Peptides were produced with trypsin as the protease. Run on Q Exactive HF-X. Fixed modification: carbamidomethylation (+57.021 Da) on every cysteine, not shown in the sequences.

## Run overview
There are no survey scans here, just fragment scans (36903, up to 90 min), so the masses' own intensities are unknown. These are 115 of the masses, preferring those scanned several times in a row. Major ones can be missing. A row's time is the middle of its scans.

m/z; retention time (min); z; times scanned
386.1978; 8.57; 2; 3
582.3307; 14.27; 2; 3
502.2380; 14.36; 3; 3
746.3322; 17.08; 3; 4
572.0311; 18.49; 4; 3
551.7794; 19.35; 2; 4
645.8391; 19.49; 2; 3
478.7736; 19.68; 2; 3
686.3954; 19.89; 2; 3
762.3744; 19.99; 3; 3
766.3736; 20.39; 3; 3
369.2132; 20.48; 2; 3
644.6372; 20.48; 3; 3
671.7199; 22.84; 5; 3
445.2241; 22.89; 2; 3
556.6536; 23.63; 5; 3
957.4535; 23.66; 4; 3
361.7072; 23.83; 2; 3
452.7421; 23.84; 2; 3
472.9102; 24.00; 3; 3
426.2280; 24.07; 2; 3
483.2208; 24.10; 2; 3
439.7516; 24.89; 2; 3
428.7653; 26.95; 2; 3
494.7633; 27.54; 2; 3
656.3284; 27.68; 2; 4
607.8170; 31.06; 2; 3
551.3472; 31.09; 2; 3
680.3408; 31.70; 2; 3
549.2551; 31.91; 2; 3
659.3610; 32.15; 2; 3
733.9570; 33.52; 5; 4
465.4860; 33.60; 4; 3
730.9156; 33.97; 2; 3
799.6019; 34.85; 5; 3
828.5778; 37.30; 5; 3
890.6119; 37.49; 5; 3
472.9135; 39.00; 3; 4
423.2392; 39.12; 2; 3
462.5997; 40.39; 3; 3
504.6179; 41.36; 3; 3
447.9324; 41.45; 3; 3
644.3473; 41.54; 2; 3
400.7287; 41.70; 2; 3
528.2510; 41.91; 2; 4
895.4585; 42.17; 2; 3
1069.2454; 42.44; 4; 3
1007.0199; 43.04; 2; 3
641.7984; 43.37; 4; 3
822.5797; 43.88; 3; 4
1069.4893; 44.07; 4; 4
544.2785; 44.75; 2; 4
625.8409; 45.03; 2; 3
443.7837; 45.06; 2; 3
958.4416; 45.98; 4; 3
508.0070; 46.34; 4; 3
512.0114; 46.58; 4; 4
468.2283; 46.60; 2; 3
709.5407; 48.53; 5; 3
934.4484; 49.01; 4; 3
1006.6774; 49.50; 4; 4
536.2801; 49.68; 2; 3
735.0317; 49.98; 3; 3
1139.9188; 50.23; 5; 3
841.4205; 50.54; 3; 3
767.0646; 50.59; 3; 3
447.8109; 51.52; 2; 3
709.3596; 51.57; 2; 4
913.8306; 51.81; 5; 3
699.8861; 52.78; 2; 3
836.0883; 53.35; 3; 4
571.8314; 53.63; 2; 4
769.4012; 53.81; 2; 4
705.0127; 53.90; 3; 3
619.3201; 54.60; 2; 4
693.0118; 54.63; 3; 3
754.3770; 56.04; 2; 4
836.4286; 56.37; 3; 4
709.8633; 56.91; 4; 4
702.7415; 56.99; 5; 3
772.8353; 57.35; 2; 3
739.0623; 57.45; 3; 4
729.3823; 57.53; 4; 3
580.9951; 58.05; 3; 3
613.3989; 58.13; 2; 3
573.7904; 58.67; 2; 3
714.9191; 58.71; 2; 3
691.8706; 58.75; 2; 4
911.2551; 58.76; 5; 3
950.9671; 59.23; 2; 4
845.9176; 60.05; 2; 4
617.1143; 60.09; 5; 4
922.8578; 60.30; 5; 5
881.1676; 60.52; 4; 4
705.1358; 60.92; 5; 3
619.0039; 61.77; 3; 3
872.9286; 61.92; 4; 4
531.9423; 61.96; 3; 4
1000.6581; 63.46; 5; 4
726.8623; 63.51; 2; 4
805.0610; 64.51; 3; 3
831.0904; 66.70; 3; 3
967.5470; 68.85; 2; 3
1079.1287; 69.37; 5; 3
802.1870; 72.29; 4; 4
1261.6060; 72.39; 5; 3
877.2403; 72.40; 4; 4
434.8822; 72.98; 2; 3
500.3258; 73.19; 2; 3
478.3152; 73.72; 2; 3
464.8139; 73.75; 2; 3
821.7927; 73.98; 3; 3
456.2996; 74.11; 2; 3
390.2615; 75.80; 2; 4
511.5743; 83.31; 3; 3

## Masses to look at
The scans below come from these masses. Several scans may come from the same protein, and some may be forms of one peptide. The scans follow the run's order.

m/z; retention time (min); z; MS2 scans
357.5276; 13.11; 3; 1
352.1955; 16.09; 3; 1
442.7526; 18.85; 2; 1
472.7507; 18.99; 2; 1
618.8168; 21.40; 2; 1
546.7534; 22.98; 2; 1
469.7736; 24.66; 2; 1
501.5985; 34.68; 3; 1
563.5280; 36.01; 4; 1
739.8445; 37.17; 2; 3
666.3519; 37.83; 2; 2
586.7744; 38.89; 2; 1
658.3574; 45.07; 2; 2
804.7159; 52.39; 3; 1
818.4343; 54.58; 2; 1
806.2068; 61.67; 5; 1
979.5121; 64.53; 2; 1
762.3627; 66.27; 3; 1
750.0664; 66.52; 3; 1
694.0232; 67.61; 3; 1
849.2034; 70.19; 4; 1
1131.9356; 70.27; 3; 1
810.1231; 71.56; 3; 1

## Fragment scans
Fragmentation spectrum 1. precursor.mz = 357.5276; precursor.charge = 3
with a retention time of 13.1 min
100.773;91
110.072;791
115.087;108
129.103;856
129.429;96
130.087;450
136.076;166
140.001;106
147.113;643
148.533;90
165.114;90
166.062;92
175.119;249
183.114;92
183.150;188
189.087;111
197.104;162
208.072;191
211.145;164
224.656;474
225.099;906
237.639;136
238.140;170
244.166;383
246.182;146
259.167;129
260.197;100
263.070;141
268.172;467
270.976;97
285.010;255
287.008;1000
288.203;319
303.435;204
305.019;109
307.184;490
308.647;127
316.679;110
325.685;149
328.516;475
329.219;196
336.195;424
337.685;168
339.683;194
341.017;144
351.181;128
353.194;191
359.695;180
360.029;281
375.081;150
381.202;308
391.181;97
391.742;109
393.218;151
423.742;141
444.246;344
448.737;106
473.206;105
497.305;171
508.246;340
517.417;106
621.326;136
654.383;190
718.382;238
Assignment: SHKPLDM(ox)VK
How sure: very high, 99%
Marked peaks: 225.099 = b2, 129.103 = y1-H2O, 110.072 = imm H, 147.113 = y1, 328.516 = y8³⁺, 130.087 = y1-NH3, 336.195 = parent-CH4SO³⁺, 444.246 = y4-CH4SO, 508.246 = y4, 718.382 = y6, 329.219 = y3-CH4SO, 339.683 = b6²⁺, 353.194 = b3, 654.383 = y6-CH4SO, 359.695 = y6²⁺, 197.104 = a2, 393.218 = y3, 246.182 = y2, 423.742 = y7²⁺, 621.326 = y5, 351.181 = y6-NH3²⁺, 391.742 = y7-CH4SO²⁺, 473.206 = internal PLDM(ox)

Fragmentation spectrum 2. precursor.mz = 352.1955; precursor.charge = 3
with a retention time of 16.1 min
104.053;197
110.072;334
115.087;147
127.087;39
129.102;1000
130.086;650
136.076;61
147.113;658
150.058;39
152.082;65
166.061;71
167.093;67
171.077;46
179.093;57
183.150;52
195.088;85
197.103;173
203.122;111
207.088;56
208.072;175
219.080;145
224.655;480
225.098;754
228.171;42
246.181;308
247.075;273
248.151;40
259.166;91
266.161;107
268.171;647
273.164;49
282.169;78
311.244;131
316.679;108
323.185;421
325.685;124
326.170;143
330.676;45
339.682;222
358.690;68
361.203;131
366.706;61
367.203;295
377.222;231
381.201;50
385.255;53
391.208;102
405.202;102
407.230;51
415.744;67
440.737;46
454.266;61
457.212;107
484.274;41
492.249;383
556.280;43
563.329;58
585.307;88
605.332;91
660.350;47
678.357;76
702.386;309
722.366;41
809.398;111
Relative to scan 1, this peptide measures about 16.00 Da lighter. The peaks in common include scan 1's b2, b6²⁺, y1 and y2. Moved by the same mass, divided by the ion's charge: scan 1's y3 to 377.222, y4 to 492.249, y5 to 605.332, y6 to 702.386, y7²⁺ to 415.744.
Assignment: SHKPLDMVK
How sure: very high, 99%
Marked peaks: 129.102 = y1-H2O, 225.098 = b2, 147.113 = y1, 130.086 = y1-NH3, 323.185 = y8³⁺, 492.249 = y4, 110.072 = imm H, 702.386 = y6, 246.181 = y2, 247.075 = internal DM, 377.222 = y3, 339.682 = b6²⁺, 104.053 = imm M, 197.103 = a2, 219.080 = internal DM-CO, 326.170 = internal PLD, 809.398 = b7, 266.161 = internal HK, 457.212 = internal PLDM, 405.202 = b7²⁺, 605.332 = y5, 282.169 = b5²⁺, 678.357 = b6, 415.744 = y7²⁺, 454.266 = internal KPLD, 563.329 = b5, 207.088 = b2-H2O, 407.230 = y7-NH3²⁺, 273.164 = b5-H2O²⁺, 660.350 = b6-H2O, 330.676 = b6-H2O²⁺, 556.280 = internal PLDMV, 228.171 = y2-H2O, 484.274 = y8²⁺

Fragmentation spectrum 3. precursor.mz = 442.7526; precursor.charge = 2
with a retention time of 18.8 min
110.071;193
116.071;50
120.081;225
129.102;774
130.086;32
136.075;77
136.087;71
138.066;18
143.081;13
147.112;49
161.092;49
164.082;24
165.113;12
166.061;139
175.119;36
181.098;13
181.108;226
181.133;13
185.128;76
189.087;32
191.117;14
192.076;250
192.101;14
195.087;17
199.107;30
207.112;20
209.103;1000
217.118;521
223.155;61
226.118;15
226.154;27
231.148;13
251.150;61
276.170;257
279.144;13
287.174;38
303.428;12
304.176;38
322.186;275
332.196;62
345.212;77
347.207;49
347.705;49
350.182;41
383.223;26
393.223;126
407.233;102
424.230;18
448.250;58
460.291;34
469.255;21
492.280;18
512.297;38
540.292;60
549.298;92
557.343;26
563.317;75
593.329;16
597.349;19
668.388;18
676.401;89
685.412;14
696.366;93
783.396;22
Assignment: AHIAFKPT
How sure: very high, 99%
Marked peaks: 209.103 = b2, 217.118 = y2, 322.186 = b3, 276.170 = internal FK, 181.108 = a2, 120.081 = imm F, 110.071 = imm H, 393.223 = b4, 407.233 = y7²⁺, 676.401 = y6, 345.212 = y3, 185.128 = internal IA, 563.317 = y5, 332.196 = internal IAF, 223.155 = internal HI-CO, 251.150 = internal HI, 540.292 = b5, 347.207 = internal AFK, 304.176 = b3-H2O, 512.297 = a5, 460.291 = internal IAFK, 199.107 = y2-H2O, 226.154 = internal KP, 383.223 = b7²⁺, 469.255 = internal HIAF, 668.388 = b6, 492.280 = y4

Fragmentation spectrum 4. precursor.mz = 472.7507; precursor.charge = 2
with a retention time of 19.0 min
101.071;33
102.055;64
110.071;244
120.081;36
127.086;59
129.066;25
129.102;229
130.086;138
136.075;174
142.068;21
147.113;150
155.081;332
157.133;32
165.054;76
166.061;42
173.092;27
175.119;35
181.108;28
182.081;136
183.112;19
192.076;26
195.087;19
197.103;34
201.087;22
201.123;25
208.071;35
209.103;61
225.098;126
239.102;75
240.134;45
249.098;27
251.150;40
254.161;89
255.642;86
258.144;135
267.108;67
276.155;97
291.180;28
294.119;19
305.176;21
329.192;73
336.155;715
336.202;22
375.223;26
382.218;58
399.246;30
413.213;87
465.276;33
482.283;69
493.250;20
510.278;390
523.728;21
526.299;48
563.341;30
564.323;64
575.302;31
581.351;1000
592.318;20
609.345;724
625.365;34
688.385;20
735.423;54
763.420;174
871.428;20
Assignment: RPQQVPGY
How sure: very high, 99%
Marked peaks: 581.351 = a5, 609.345 = b5, 336.155 = y3, 510.278 = b4, 155.081 = internal PG, 763.420 = b7, 136.075 = imm Y, 182.081 = y1, 254.161 = b2, 255.642 = b4²⁺, 239.102 = y2, 482.283 = a4, 127.086 = internal PG-CO, 382.218 = b3, 735.423 = a7, 101.071 = imm Q, 305.176 = b5²⁺, 493.250 = b4-NH3, 592.318 = b5-NH3, 688.385 = b6-H2O

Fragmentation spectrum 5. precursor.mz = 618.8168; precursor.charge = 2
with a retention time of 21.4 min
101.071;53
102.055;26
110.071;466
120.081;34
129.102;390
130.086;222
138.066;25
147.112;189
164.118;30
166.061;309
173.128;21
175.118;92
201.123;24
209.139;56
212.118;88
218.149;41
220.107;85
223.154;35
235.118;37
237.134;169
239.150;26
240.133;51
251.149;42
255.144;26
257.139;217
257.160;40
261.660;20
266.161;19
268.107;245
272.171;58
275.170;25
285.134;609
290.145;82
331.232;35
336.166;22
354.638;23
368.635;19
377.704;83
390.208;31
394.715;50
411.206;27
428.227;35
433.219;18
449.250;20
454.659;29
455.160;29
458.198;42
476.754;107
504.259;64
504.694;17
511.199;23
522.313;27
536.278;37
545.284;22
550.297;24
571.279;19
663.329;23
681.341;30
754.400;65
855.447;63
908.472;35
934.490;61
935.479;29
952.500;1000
Assignment: FHPTHLTMPR
How sure: very high, 99%
Marked peaks: 952.500 = y8, 285.134 = b2, 110.071 = imm H, 257.139 = a2, 476.754 = y8²⁺, 175.118 = y1, 377.704 = y6²⁺, 754.400 = y6, 504.259 = y4, 855.447 = y7, 934.490 = y8-H2O, 272.171 = y2, 251.149 = internal HL, 536.278 = y9-H2O²⁺, 235.118 = internal HP, 428.227 = y7²⁺, 223.154 = internal HL-CO, 120.081 = imm F, 681.341 = internal PTHLTM, 935.479 = y8-NH3, 255.144 = y2-NH3, 550.297 = internal PTHLT, 545.284 = y9²⁺, 336.166 = internal HPT, 449.250 = internal PTHL

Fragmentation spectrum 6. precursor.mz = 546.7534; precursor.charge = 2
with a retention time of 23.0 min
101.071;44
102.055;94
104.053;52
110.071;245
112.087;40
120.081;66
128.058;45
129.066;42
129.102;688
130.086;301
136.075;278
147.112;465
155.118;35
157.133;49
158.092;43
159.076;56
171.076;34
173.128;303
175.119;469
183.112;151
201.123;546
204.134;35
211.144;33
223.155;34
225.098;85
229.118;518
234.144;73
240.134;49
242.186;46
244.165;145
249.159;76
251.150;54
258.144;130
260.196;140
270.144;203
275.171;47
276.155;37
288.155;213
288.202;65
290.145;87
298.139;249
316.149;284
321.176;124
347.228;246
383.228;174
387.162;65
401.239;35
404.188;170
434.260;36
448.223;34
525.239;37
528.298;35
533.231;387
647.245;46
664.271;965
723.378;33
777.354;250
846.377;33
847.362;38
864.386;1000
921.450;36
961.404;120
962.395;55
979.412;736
Assignment: IDSLMENDR
How sure: very high, 99%
Marked peaks: 864.386 = y7, 664.271 = y5, 979.412 = y8, 201.123 = a2, 229.118 = b2, 175.119 = y1, 533.231 = y4, 316.149 = b3, 777.354 = y6, 298.139 = b3-H2O, 288.155 = a3, 404.188 = y3, 961.404 = y8-H2O, 102.055 = imm E, 290.145 = y2, 387.162 = y3-NH3, 962.395 = y8-NH3, 104.053 = imm M, 647.245 = y5-NH3, 158.092 = y1-NH3, 112.087 = imm R-NH3, 847.362 = y7-NH3, 846.377 = y7-H2O

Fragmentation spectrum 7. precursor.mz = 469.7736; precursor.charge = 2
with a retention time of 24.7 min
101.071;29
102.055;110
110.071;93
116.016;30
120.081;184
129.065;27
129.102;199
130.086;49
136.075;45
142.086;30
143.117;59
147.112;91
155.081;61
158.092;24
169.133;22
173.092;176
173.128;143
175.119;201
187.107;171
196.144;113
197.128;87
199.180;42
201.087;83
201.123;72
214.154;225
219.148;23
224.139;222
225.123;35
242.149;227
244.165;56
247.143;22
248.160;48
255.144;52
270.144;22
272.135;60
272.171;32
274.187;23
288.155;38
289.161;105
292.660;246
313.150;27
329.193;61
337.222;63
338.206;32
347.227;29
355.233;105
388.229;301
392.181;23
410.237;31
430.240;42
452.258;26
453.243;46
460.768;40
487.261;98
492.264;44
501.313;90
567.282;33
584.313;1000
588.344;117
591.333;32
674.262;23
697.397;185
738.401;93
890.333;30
Assignment: QLIPGSAPR
How sure: very high, 99%
Marked peaks: 584.313 = y6, 292.660 = y6²⁺, 242.149 = b2, 214.154 = a2, 224.139 = b2-H2O, 175.119 = y1, 697.397 = y7, 355.233 = b3, 487.261 = y5, 337.222 = b3-H2O, 155.081 = internal PG, 255.144 = y2-NH3, 430.240 = y4, 460.768 = parent-H2O²⁺, 225.123 = b2-NH3, 567.282 = y6-NH3, 338.206 = b3-NH3, 272.171 = y2, 101.071 = a1, 313.150 = internal PGSA, 158.092 = y1-NH3

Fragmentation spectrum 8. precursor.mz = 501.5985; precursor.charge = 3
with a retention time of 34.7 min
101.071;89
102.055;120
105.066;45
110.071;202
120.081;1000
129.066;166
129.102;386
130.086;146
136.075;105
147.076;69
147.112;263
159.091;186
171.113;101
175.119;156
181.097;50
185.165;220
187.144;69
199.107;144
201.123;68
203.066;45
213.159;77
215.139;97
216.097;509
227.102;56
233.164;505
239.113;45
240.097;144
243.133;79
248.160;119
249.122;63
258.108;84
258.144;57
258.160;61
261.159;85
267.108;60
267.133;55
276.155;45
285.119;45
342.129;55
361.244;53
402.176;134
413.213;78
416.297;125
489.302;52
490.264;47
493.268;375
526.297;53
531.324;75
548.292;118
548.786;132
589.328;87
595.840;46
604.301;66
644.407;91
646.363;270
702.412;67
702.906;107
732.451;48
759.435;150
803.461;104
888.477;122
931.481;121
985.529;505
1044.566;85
Assignment: FIEQPEDLDKLR
How sure: very high, 99%
Marked peaks: 120.081 = imm F, 233.164 = a2, 985.529 = y8, 493.268 = y8²⁺, 175.119 = y1, 759.435 = y6, 548.786 = y9-NH3²⁺, 416.297 = y3, 888.477 = y7, 102.055 = imm E, 548.292 = y9-H2O²⁺, 644.407 = y5, 101.071 = imm Q, 261.159 = b2, 531.324 = y4, 342.129 = internal PED

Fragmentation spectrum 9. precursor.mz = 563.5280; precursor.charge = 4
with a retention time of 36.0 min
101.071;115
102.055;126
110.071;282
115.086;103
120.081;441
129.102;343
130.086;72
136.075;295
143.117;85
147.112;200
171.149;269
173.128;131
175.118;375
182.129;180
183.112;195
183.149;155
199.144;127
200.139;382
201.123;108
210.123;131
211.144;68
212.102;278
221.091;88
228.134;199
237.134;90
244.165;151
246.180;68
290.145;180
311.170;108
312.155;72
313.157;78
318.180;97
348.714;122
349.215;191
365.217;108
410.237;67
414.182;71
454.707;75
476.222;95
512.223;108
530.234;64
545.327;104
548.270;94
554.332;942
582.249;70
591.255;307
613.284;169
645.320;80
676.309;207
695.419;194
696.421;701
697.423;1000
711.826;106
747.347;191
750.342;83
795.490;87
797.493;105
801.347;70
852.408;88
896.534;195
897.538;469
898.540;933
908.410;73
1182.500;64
Assignment: VVYGEPIAAGLGTDGTHHWDR
How sure: very high, 99%
Marked peaks: 175.118 = y1, 591.255 = y10²⁺, 136.075 = imm Y, 110.071 = imm H, 171.149 = a2, 676.309 = y12²⁺, 228.134 = internal GLG, 747.347 = y14²⁺, 290.145 = y2, 613.284 = y4, 199.144 = b2, 102.055 = imm E, 512.223 = y8²⁺, 711.826 = y13²⁺, 476.222 = y3, 548.270 = b5, 852.408 = y16²⁺, 750.342 = y5, 645.320 = b6, 454.707 = y7²⁺, 908.410 = y7, 582.249 = y10-H2O²⁺, 410.237 = internal PIAAG

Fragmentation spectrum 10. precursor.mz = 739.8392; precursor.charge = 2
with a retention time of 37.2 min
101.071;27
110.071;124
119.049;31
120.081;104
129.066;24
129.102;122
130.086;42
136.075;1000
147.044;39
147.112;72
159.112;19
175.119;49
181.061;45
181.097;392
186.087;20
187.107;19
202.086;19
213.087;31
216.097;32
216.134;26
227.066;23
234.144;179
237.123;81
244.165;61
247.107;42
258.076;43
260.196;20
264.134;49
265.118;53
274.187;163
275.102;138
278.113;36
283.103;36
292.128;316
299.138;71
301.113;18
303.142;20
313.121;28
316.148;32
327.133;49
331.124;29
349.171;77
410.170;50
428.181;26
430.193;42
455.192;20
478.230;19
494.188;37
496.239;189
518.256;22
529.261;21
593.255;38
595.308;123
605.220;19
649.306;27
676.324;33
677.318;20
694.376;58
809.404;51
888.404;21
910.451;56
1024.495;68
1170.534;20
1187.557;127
Assignment: YQYNTDVVFDSK
How sure: very high, 99%
Marked peaks: 136.075 = imm Y, 292.128 = b2, 496.239 = y4, 234.144 = y2, 275.102 = b2-NH3, 1187.557 = y10, 595.308 = y5, 129.102 = y1-H2O, 120.081 = imm F, 349.171 = y3, 147.112 = y1, 1024.495 = y9, 694.376 = y6, 910.451 = y8, 809.404 = y7, 264.134 = a2, 130.086 = y1-NH3, 430.193 = internal NTDV, 494.188 = internal YNTD, 278.113 = internal YN, 216.097 = internal NT, 316.148 = internal TDV, 331.124 = internal NTD, 649.306 = y11-H2O²⁺, 101.071 = imm Q, 216.134 = y2-H2O, 1170.534 = y10-NH3, 455.192 = b3, 478.230 = y4-H2O

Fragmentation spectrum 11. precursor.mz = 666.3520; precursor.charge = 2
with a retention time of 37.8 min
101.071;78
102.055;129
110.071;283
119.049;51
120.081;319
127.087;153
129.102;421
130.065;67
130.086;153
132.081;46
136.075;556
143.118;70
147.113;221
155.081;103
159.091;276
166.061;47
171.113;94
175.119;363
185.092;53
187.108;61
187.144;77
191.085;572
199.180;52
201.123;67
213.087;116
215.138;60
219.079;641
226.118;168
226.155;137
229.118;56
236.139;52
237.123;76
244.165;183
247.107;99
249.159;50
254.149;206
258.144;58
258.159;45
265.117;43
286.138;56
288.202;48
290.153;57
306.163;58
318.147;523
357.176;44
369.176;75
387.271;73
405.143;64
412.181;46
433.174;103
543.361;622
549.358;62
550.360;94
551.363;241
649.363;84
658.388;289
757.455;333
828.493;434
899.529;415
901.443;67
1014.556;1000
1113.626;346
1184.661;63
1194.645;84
Assignment: M(ox)AVDAAVDGVVIR
How sure: very high, 99%
Marked peaks: 1014.556 = y10, 219.079 = b2, 543.361 = y5, 191.085 = a2, 318.147 = b3, 828.493 = y8, 899.529 = y9, 175.119 = y1, 1113.626 = y11, 757.455 = y7, 658.388 = y6, 254.149 = b3-CH4SO, 433.174 = b4, 155.081 = b2-CH4SO, 171.113 = internal AV, 369.176 = b4-CH4SO, 387.271 = y3, 143.118 = internal AV-CO, 1184.661 = y12, 290.153 = a3, 286.138 = internal AVD, 288.202 = y2, 357.176 = internal AVDA

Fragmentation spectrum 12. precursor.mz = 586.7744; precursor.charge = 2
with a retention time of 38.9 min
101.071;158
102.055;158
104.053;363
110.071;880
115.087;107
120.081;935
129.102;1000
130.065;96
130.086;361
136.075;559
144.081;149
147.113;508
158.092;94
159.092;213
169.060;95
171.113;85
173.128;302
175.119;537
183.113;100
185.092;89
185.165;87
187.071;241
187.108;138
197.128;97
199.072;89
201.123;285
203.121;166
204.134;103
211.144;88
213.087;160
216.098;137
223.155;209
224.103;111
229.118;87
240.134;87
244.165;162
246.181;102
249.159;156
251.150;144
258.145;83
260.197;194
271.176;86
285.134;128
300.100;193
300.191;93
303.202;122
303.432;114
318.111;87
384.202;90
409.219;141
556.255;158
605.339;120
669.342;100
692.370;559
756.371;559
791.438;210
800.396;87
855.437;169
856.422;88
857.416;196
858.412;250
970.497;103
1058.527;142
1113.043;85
Assignment: EGMVSIM(ox)SFR
How sure: very high, 99%
Marked peaks: 120.081 = imm F, 692.370 = y6-CH4SO, 756.371 = y6, 175.119 = y1, 104.053 = imm M, 187.071 = b2, 791.438 = y7-CH4SO, 300.100 = b3-H2O, 855.437 = y7, 102.055 = a1, 556.255 = y4, 409.219 = y3, 605.339 = y5-CH4SO, 669.342 = y5, 169.060 = b2-H2O, 158.092 = y1-NH3, 300.191 = internal VSI, 318.111 = b3

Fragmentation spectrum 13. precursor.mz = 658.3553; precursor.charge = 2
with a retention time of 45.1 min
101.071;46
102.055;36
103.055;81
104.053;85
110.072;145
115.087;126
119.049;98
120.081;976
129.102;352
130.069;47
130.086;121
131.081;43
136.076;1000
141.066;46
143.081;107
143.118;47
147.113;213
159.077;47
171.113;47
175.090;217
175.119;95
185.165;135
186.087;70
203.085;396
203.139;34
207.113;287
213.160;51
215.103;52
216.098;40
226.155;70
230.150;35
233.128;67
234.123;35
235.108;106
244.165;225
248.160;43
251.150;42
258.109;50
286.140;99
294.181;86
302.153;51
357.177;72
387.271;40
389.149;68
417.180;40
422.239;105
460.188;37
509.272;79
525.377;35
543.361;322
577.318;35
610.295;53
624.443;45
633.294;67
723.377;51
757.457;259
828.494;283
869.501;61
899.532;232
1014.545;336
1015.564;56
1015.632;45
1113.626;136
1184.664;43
Compared with scan 11, this peptide measures about 15.99 Da lighter. The peaks in common include that scan's y1, y3, y5, y7, y8, y9, y11 and y12. Shifted by that mass: scan 11's b2 to 203.085, b3 to 302.153, b4 to 417.180.
Assignment: MAVDAAVDGVVIR
How sure: very high, 99%
Marked peaks: 203.085 = b2, 543.361 = y5, 828.494 = y8, 757.457 = y7, 899.532 = y9, 175.090 = a2, 1113.626 = y11, 286.140 = internal AVD, 175.119 = y1, 104.053 = imm M, 357.177 = internal AVDA, 302.153 = b3, 258.109 = internal DAA, 1184.664 = y12, 387.271 = y3, 417.180 = b4

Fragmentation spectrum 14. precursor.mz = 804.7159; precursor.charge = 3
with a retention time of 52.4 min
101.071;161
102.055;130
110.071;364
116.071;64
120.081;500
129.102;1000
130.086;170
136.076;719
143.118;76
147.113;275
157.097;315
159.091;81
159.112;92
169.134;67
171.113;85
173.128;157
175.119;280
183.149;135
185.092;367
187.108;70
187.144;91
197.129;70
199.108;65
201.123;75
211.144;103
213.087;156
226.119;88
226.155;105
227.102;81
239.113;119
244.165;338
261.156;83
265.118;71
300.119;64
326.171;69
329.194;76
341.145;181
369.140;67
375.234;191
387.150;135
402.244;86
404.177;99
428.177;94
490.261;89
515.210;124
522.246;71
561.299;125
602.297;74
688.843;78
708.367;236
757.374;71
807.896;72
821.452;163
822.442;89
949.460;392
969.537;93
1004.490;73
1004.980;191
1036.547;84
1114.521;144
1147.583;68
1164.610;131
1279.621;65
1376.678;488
Assignment: SPSDQPWTHPDQSQLFADLSR
How sure: very high, 99%
Marked peaks: 120.081 = imm F, 1376.678 = y12, 949.460 = y16²⁺, 185.092 = b2, 110.071 = imm H, 157.097 = a2, 175.119 = y1, 708.367 = y6, 375.234 = y3, 1004.980 = y17-NH3²⁺, 341.145 = internal DQP, 821.452 = y7, 101.071 = imm Q, 173.128 = internal LS-CO, 213.087 = internal PD, 1114.521 = y19²⁺, 387.150 = b4, 1164.610 = y10, 561.299 = y5, 515.210 = b5, 239.113 = internal TH, 428.177 = internal PSDQ, 490.261 = y4, 226.119 = internal QP, 1036.547 = y9, 159.091 = imm W, 688.843 = y12²⁺, 201.123 = internal LS, 1004.490 = y17-H2O²⁺, 807.896 = y14²⁺, 522.246 = internal PWTH, 757.374 = y13²⁺, 1147.583 = y10-NH3, 369.140 = b4-H2O, 1279.621 = y11, 300.119 = internal PSD

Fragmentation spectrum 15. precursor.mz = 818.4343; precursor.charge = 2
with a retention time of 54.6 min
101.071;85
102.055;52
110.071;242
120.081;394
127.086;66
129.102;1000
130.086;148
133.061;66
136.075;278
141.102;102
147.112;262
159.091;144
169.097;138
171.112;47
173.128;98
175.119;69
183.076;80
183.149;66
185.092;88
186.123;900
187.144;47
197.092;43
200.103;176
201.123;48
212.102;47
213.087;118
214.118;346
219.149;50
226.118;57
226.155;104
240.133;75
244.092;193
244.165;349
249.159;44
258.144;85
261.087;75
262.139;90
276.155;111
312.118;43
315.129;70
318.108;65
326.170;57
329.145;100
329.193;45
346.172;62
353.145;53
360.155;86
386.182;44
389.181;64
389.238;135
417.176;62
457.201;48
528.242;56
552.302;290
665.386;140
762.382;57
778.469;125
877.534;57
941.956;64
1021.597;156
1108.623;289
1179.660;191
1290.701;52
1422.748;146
Assignment: NVDQASGSVLLYLEK
How sure: very high, 99%
Marked peaks: 129.102 = y1-H2O, 186.123 = a2, 214.118 = b2, 552.302 = y4, 1108.623 = y10, 136.075 = imm Y, 147.112 = y1, 244.092 = internal DQ, 1179.660 = y11, 200.103 = internal QA, 1021.597 = y9, 130.086 = y1-NH3, 1422.748 = y13, 665.386 = y5, 389.238 = y3, 778.469 = y6, 276.155 = y2, 329.145 = b3, 101.071 = imm Q, 258.144 = y2-H2O, 315.129 = internal DQA, 877.534 = y7, 528.242 = b5, 102.055 = imm E, 1290.701 = y12-NH3, 457.201 = b4, 197.092 = b2-NH3, 312.118 = b3-NH3

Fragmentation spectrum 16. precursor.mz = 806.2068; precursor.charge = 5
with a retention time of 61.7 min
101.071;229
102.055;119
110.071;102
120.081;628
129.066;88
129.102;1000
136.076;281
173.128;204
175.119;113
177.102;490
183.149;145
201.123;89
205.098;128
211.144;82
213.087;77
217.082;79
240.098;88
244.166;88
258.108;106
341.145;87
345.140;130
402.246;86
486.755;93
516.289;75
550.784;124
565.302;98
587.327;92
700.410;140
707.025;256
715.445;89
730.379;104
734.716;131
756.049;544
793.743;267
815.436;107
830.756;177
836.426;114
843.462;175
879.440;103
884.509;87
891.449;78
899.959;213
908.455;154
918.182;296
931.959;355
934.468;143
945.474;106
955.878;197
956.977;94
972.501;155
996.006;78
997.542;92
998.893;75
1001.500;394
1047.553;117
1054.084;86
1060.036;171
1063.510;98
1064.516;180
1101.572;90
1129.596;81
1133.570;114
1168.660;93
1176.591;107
Assignment: GFPIKEDFLEQSEQLFGAKPM(ox)SLTGMKGEDLANINR
How sure: low, 60%
Close rivals: GFPIKEDFLEQSEQLFGAKPMSLTGM(ox)KGEDLANINR (low, 40%)
Too few site-determining ions to place the modification firmly.
Marked peaks for the leading candidate: 120.081 = imm F, 756.049 = y21³⁺, 177.102 = a2, 1001.500 = y9, 931.959 = y17²⁺, 793.743 = y22³⁺, 707.025 = y20³⁺, 101.071 = imm Q, 899.959 = y17-CH4SO²⁺, 173.128 = internal SL-CO, 1060.036 = y20²⁺, 908.455 = y25³⁺, 183.149 = internal PI-CO, 934.468 = b8, 700.410 = y6, 345.140 = internal EQS, 205.098 = b2, 102.055 = imm E, 1047.553 = b9, 1133.570 = y21²⁺, 836.426 = y23³⁺, 175.119 = y1, 815.436 = y7, 1176.591 = b10, 258.108 = internal EQ, 730.379 = internal PIKEDF, 879.440 = y24³⁺, 565.302 = y10²⁺, 587.327 = y5, 1101.572 = y21-CH4SO²⁺, 201.123 = internal SL, 129.066 = internal GA, 240.098 = internal EQ-H2O, 402.246 = y3, 211.144 = internal PI, 1129.596 = y10, 217.082 = internal SE, 996.006 = y18²⁺, 516.289 = y4

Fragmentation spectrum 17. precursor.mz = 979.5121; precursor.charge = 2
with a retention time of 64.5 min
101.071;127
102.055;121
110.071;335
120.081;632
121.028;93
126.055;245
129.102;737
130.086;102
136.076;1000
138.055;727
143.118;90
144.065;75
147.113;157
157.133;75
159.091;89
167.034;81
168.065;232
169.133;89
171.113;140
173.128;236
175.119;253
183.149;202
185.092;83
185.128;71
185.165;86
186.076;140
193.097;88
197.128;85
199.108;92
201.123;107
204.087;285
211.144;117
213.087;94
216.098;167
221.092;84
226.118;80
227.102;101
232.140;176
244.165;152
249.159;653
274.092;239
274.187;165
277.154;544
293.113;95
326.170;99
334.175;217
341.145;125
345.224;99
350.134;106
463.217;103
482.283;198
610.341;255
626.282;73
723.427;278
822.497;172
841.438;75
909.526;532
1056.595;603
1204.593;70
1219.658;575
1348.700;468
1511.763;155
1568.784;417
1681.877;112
Assignment: LYLGYEYFSVIQHLGR
How sure: very high, 99%
Marked peaks: 136.076 = imm Y, 249.159 = a2, 120.081 = imm F, 1056.595 = y9, 1219.658 = y10, 277.154 = b2, 909.526 = y8, 1568.784 = y13, 110.071 = imm H, 723.427 = y6, 610.341 = y5, 175.119 = y1, 334.175 = internal YLG, 482.283 = y4, 232.140 = y2, 822.497 = y7, 1511.763 = y12, 171.113 = internal LG, 101.071 = imm Q, 102.055 = imm E, 1681.877 = y14, 350.134 = internal GYE, 463.217 = internal LGYE, 345.224 = y3, 293.113 = internal YE, 143.118 = internal LG-CO, 193.097 = internal GY-CO, 221.092 = internal GY, 841.438 = y14²⁺

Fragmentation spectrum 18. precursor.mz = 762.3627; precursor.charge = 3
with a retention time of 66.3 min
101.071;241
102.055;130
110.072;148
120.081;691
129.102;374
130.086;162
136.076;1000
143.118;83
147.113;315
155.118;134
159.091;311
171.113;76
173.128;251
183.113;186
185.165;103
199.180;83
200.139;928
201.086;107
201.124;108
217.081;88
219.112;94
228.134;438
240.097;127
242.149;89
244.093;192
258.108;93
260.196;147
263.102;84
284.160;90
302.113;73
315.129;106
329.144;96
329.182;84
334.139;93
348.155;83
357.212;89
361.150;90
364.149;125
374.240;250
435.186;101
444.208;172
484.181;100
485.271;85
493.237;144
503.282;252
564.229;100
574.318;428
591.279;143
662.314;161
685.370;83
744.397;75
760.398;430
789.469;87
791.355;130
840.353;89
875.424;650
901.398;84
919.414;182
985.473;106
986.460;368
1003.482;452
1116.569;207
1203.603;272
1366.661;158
Assignment: NLTDFAEQYSIQDWAENLK
How sure: very high, 99%
Marked peaks: 136.076 = imm Y, 200.139 = a2, 120.081 = imm F, 875.424 = y7, 1003.482 = y8, 228.134 = b2, 760.398 = y6, 574.318 = y5, 129.102 = y1-H2O, 986.460 = y8-NH3, 147.113 = y1, 159.091 = imm W, 1203.603 = y10, 503.282 = y4, 173.128 = internal SI-CO, 374.240 = y3, 101.071 = imm Q, 1116.569 = y9, 244.093 = internal QD, 183.113 = internal SI-H2O, 919.414 = b8, 444.208 = b4, 130.086 = y1-NH3, 662.314 = b6, 1366.661 = y11, 260.196 = y2, 493.237 = y8-H2O²⁺, 591.279 = b5, 791.355 = b7, 102.055 = imm E, 240.097 = internal EQ-H2O, 364.149 = internal TDF, 201.124 = internal SI, 201.086 = internal AE, 315.129 = internal AEN, 985.473 = y8-H2O, 435.186 = internal TDFA, 329.144 = internal AEQ, 219.112 = internal FA, 334.139 = internal DFA, 258.108 = internal EQ, 242.149 = internal IQ, 357.212 = y3-NH3, 217.081 = internal TD, 485.271 = y4-H2O, 263.102 = internal DF, 329.182 = b3, 901.398 = b8-H2O, 348.155 = internal FAE, 302.113 = internal DW

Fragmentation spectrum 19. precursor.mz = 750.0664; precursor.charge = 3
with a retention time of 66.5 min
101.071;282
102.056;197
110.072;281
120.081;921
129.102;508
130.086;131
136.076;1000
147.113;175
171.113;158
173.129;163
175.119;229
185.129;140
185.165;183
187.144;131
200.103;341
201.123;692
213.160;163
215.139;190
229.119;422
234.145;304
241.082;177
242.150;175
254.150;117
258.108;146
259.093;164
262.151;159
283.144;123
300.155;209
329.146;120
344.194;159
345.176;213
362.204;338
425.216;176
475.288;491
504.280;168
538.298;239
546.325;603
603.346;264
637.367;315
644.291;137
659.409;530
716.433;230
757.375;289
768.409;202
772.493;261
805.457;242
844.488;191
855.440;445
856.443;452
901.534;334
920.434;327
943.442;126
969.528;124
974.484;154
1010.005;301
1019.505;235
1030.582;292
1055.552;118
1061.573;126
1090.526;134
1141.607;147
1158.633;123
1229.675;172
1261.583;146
Assignment: ITDQGLEYVAQEELLALQSK
How sure: very high, 99%
Marked peaks: 136.076 = imm Y, 546.325 = y5, 659.409 = y6, 129.102 = y1-H2O, 475.288 = y4, 362.204 = y3, 901.534 = y8, 920.434 = b8, 234.145 = y2, 1030.582 = y9, 757.375 = b7, 101.071 = imm Q, 772.493 = y7, 1019.505 = b9, 345.176 = y3-NH3, 102.056 = imm E, 215.139 = b2, 147.113 = y1, 1229.675 = y11, 344.194 = y3-H2O, 1141.607 = y10-NH3, 187.144 = a2, 130.086 = y1-NH3, 1158.633 = y10, 329.146 = internal AQE
Likely interfering peptide: DLASLGRDDFTSLSMVLYSR, 3+, precursor 749.38. Ions: 175.119 = y1, 229.119 = b2, 262.151 = y2, 300.155 = b3, 425.216 = y3, 538.298 = y4, 637.367 = y5, 768.409 = y6, 855.440 = y7, 943.442 = b9, 1055.552 = y9

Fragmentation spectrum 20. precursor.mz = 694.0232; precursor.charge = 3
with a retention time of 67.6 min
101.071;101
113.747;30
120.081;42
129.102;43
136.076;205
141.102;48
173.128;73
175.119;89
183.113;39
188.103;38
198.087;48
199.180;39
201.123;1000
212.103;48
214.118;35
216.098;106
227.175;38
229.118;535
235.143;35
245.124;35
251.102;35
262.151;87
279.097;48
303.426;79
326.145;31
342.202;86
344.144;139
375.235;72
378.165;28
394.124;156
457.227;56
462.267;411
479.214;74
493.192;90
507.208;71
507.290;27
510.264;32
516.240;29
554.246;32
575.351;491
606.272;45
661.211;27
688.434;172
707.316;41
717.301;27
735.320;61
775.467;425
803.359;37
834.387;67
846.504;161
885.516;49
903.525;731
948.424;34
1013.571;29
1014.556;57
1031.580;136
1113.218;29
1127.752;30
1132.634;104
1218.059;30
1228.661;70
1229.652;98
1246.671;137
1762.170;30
Assignment: DLLDDYVNTQGASLLSLSR
How sure: very high, 99%
Marked peaks: 201.123 = a2, 903.525 = y9, 229.118 = b2, 575.351 = y5, 775.467 = y7, 462.267 = y4, 136.076 = imm Y, 688.434 = y6, 846.504 = y8, 394.124 = internal DDY, 344.144 = internal LDD, 1246.671 = y12, 1031.580 = y10, 216.098 = internal NT, 1132.634 = y11, 101.071 = imm Q, 1229.652 = y12-NH3, 493.192 = internal DDYV, 175.119 = y1, 262.151 = y2, 342.202 = b3, 375.235 = y3, 507.208 = internal LDDY, 1228.661 = y12-H2O, 834.387 = b7, 735.320 = b6, 1014.556 = y10-NH3, 457.227 = b4, 885.516 = y9-H2O, 279.097 = internal DY, 198.087 = internal NT-H2O, 199.180 = internal LL-CO, 227.175 = internal LL, 188.103 = internal NT-CO, 214.118 = internal VN, 245.124 = y2-NH3, 251.102 = internal DY-CO, 948.424 = b8, 554.246 = b5-H2O, 1013.571 = y10-H2O, 378.165 = internal DYV, 507.290 = y10-H2O²⁺

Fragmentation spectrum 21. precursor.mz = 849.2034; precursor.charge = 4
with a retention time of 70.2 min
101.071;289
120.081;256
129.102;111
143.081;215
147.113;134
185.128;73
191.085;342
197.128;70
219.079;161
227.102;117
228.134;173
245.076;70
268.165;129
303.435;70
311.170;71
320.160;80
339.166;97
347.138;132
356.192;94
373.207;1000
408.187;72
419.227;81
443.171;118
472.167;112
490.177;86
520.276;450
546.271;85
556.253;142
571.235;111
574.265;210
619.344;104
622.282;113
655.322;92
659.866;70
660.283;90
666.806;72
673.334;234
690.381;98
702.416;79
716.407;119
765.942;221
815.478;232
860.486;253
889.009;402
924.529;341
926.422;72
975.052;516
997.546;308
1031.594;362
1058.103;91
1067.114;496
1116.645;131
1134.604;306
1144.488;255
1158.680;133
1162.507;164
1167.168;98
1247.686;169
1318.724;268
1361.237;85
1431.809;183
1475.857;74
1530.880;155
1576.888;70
Assignment: SMQGGLVGSDETVALTAFVVIALHHGLAVFPEK
How sure: very high, 99%
Marked peaks: 373.207 = y3, 975.052 = y18²⁺, 1067.114 = y20²⁺, 520.276 = y4, 889.009 = y16²⁺, 1031.594 = y19²⁺, 191.085 = a2, 924.529 = y17²⁺, 997.546 = y9, 1134.604 = y10, 101.071 = imm Q, 1318.724 = y12, 120.081 = imm F, 1144.488 = b12-H2O, 860.486 = y8, 673.334 = b7, 815.478 = y15²⁺, 765.942 = y14²⁺, 574.265 = b6, 1431.809 = y13, 228.134 = internal GGL, 1247.686 = y11, 1162.507 = b12, 219.079 = b2, 1530.880 = y14, 556.253 = b6-H2O, 147.113 = y1, 347.138 = b3, 1116.645 = y21²⁺, 716.407 = y13²⁺, 443.171 = b5-H2O, 227.102 = internal PE, 129.102 = y1-H2O, 619.344 = y5, 690.381 = y6, 1167.168 = y22²⁺, 356.192 = internal QGGL, 655.322 = b7-H2O, 1058.103 = y20-H2O²⁺, 546.271 = a6, 1361.237 = y26²⁺, 419.227 = internal TAFV, 320.160 = internal TAF, 185.128 = internal AL, 659.866 = y12²⁺, 245.076 = internal DE

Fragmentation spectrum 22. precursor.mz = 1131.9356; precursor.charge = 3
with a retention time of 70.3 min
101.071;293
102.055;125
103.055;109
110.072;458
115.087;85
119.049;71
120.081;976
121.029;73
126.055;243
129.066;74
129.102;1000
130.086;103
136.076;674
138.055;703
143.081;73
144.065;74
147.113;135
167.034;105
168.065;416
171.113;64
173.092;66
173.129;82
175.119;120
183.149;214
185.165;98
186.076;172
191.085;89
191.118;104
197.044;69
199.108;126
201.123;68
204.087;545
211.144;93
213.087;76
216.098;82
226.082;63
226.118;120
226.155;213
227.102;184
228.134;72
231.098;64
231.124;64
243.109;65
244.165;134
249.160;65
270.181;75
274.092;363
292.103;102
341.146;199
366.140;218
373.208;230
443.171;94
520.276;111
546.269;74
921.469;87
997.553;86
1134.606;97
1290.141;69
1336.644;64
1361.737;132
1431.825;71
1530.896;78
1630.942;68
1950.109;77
Same neutral mass as scan 21, at another charge and at about the same time. Shared peaks include that scan's y1, y3, y4, y9, y10, y13 and y14.
Assignment: SMQGGLVGSDETVALTAFVVIALHHGLAVFPEK
How sure: low, 60%
Marked peaks: 129.102 = y1-H2O, 120.081 = imm F, 110.072 = imm H, 101.071 = imm Q, 373.208 = y3, 147.113 = y1, 102.055 = imm E, 520.276 = y4, 130.086 = y1-NH3, 1134.606 = y10, 443.171 = b5-H2O, 191.085 = a2, 997.553 = y9, 1530.896 = y14, 270.181 = internal GLV, 228.134 = internal GGL, 1431.825 = y13, 243.109 = internal QGG

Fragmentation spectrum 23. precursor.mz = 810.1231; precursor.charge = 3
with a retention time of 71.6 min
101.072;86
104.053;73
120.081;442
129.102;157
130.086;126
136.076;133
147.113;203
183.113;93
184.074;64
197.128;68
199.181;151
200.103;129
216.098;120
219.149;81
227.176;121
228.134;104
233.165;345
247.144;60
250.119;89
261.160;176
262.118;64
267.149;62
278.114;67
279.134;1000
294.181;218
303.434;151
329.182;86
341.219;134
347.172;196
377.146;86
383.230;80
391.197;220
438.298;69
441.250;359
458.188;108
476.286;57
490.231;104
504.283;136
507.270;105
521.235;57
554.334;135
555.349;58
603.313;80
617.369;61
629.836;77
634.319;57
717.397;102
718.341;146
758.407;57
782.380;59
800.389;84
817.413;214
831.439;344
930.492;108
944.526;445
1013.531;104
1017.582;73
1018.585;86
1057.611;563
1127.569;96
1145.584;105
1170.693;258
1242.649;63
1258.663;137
Assignment: LFNDLDVLTNLILLNYIFFK
How sure: very high, 99%
Marked peaks: 1057.611 = y8, 944.526 = y7, 120.081 = imm F, 441.250 = y3, 233.165 = a2, 831.439 = y6, 1170.693 = y9, 391.197 = internal LNY, 294.181 = y2, 817.413 = b7, 147.113 = y1, 261.160 = b2, 129.102 = y1-H2O, 199.181 = internal LI-CO, 718.341 = b6, 1258.663 = b11, 504.283 = internal LLNY, 554.334 = y4, 341.219 = internal NLI, 136.076 = imm Y, 130.086 = y1-NH3, 227.176 = internal LI, 216.098 = internal TN, 458.188 = internal NDLD, 930.492 = b8, 1145.584 = b10, 490.231 = b4, 1013.531 = b9-H2O, 228.134 = internal NL, 717.397 = y5, 1127.569 = b10-H2O, 250.119 = internal NY-CO, 1018.585 = y17-H2O²⁺, 329.182 = internal LTN, 377.146 = internal FND, 800.389 = b7-NH3, 603.313 = b5, 278.114 = internal NY, 262.118 = internal FN

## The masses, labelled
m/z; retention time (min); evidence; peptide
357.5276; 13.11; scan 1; SHKPLDM(ox)VK
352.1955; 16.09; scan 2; SHKPLDMVK
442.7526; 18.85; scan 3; AHIAFKPT
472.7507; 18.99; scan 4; RPQQVPGY
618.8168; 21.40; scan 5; FHPTHLTMPR
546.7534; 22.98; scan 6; IDSLMENDR
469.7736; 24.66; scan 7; QLIPGSAPR
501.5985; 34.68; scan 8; FIEQPEDLDKLR
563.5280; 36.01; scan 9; VVYGEPIAAGLGTDGTHHWDR
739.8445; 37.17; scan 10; YQYNTDVVFDSK
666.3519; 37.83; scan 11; M(ox)AVDAAVDGVVIR
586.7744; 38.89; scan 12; EGMVSIM(ox)SFR
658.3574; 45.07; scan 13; MAVDAAVDGVVIR
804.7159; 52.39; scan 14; SPSDQPWTHPDQSQLFADLSR
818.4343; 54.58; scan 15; NVDQASGSVLLYLEK
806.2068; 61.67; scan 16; GFPIKEDFLEQSEQLFGAKPM(ox)SLTGMKGEDLANINR (site uncertain)
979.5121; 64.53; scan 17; LYLGYEYFSVIQHLGR
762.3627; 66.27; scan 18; NLTDFAEQYSIQDWAENLK
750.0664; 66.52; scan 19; ITDQGLEYVAQEELLALQSK
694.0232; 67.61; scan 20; DLLDDYVNTQGASLLSLSR
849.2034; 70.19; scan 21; SMQGGLVGSDETVALTAFVVIALHHGLAVFPEK
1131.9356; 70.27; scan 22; SMQGGLVGSDETVALTAFVVIALHHGLAVFPEK (uncertain)
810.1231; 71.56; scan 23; LFNDLDVLTNLILLNYIFFK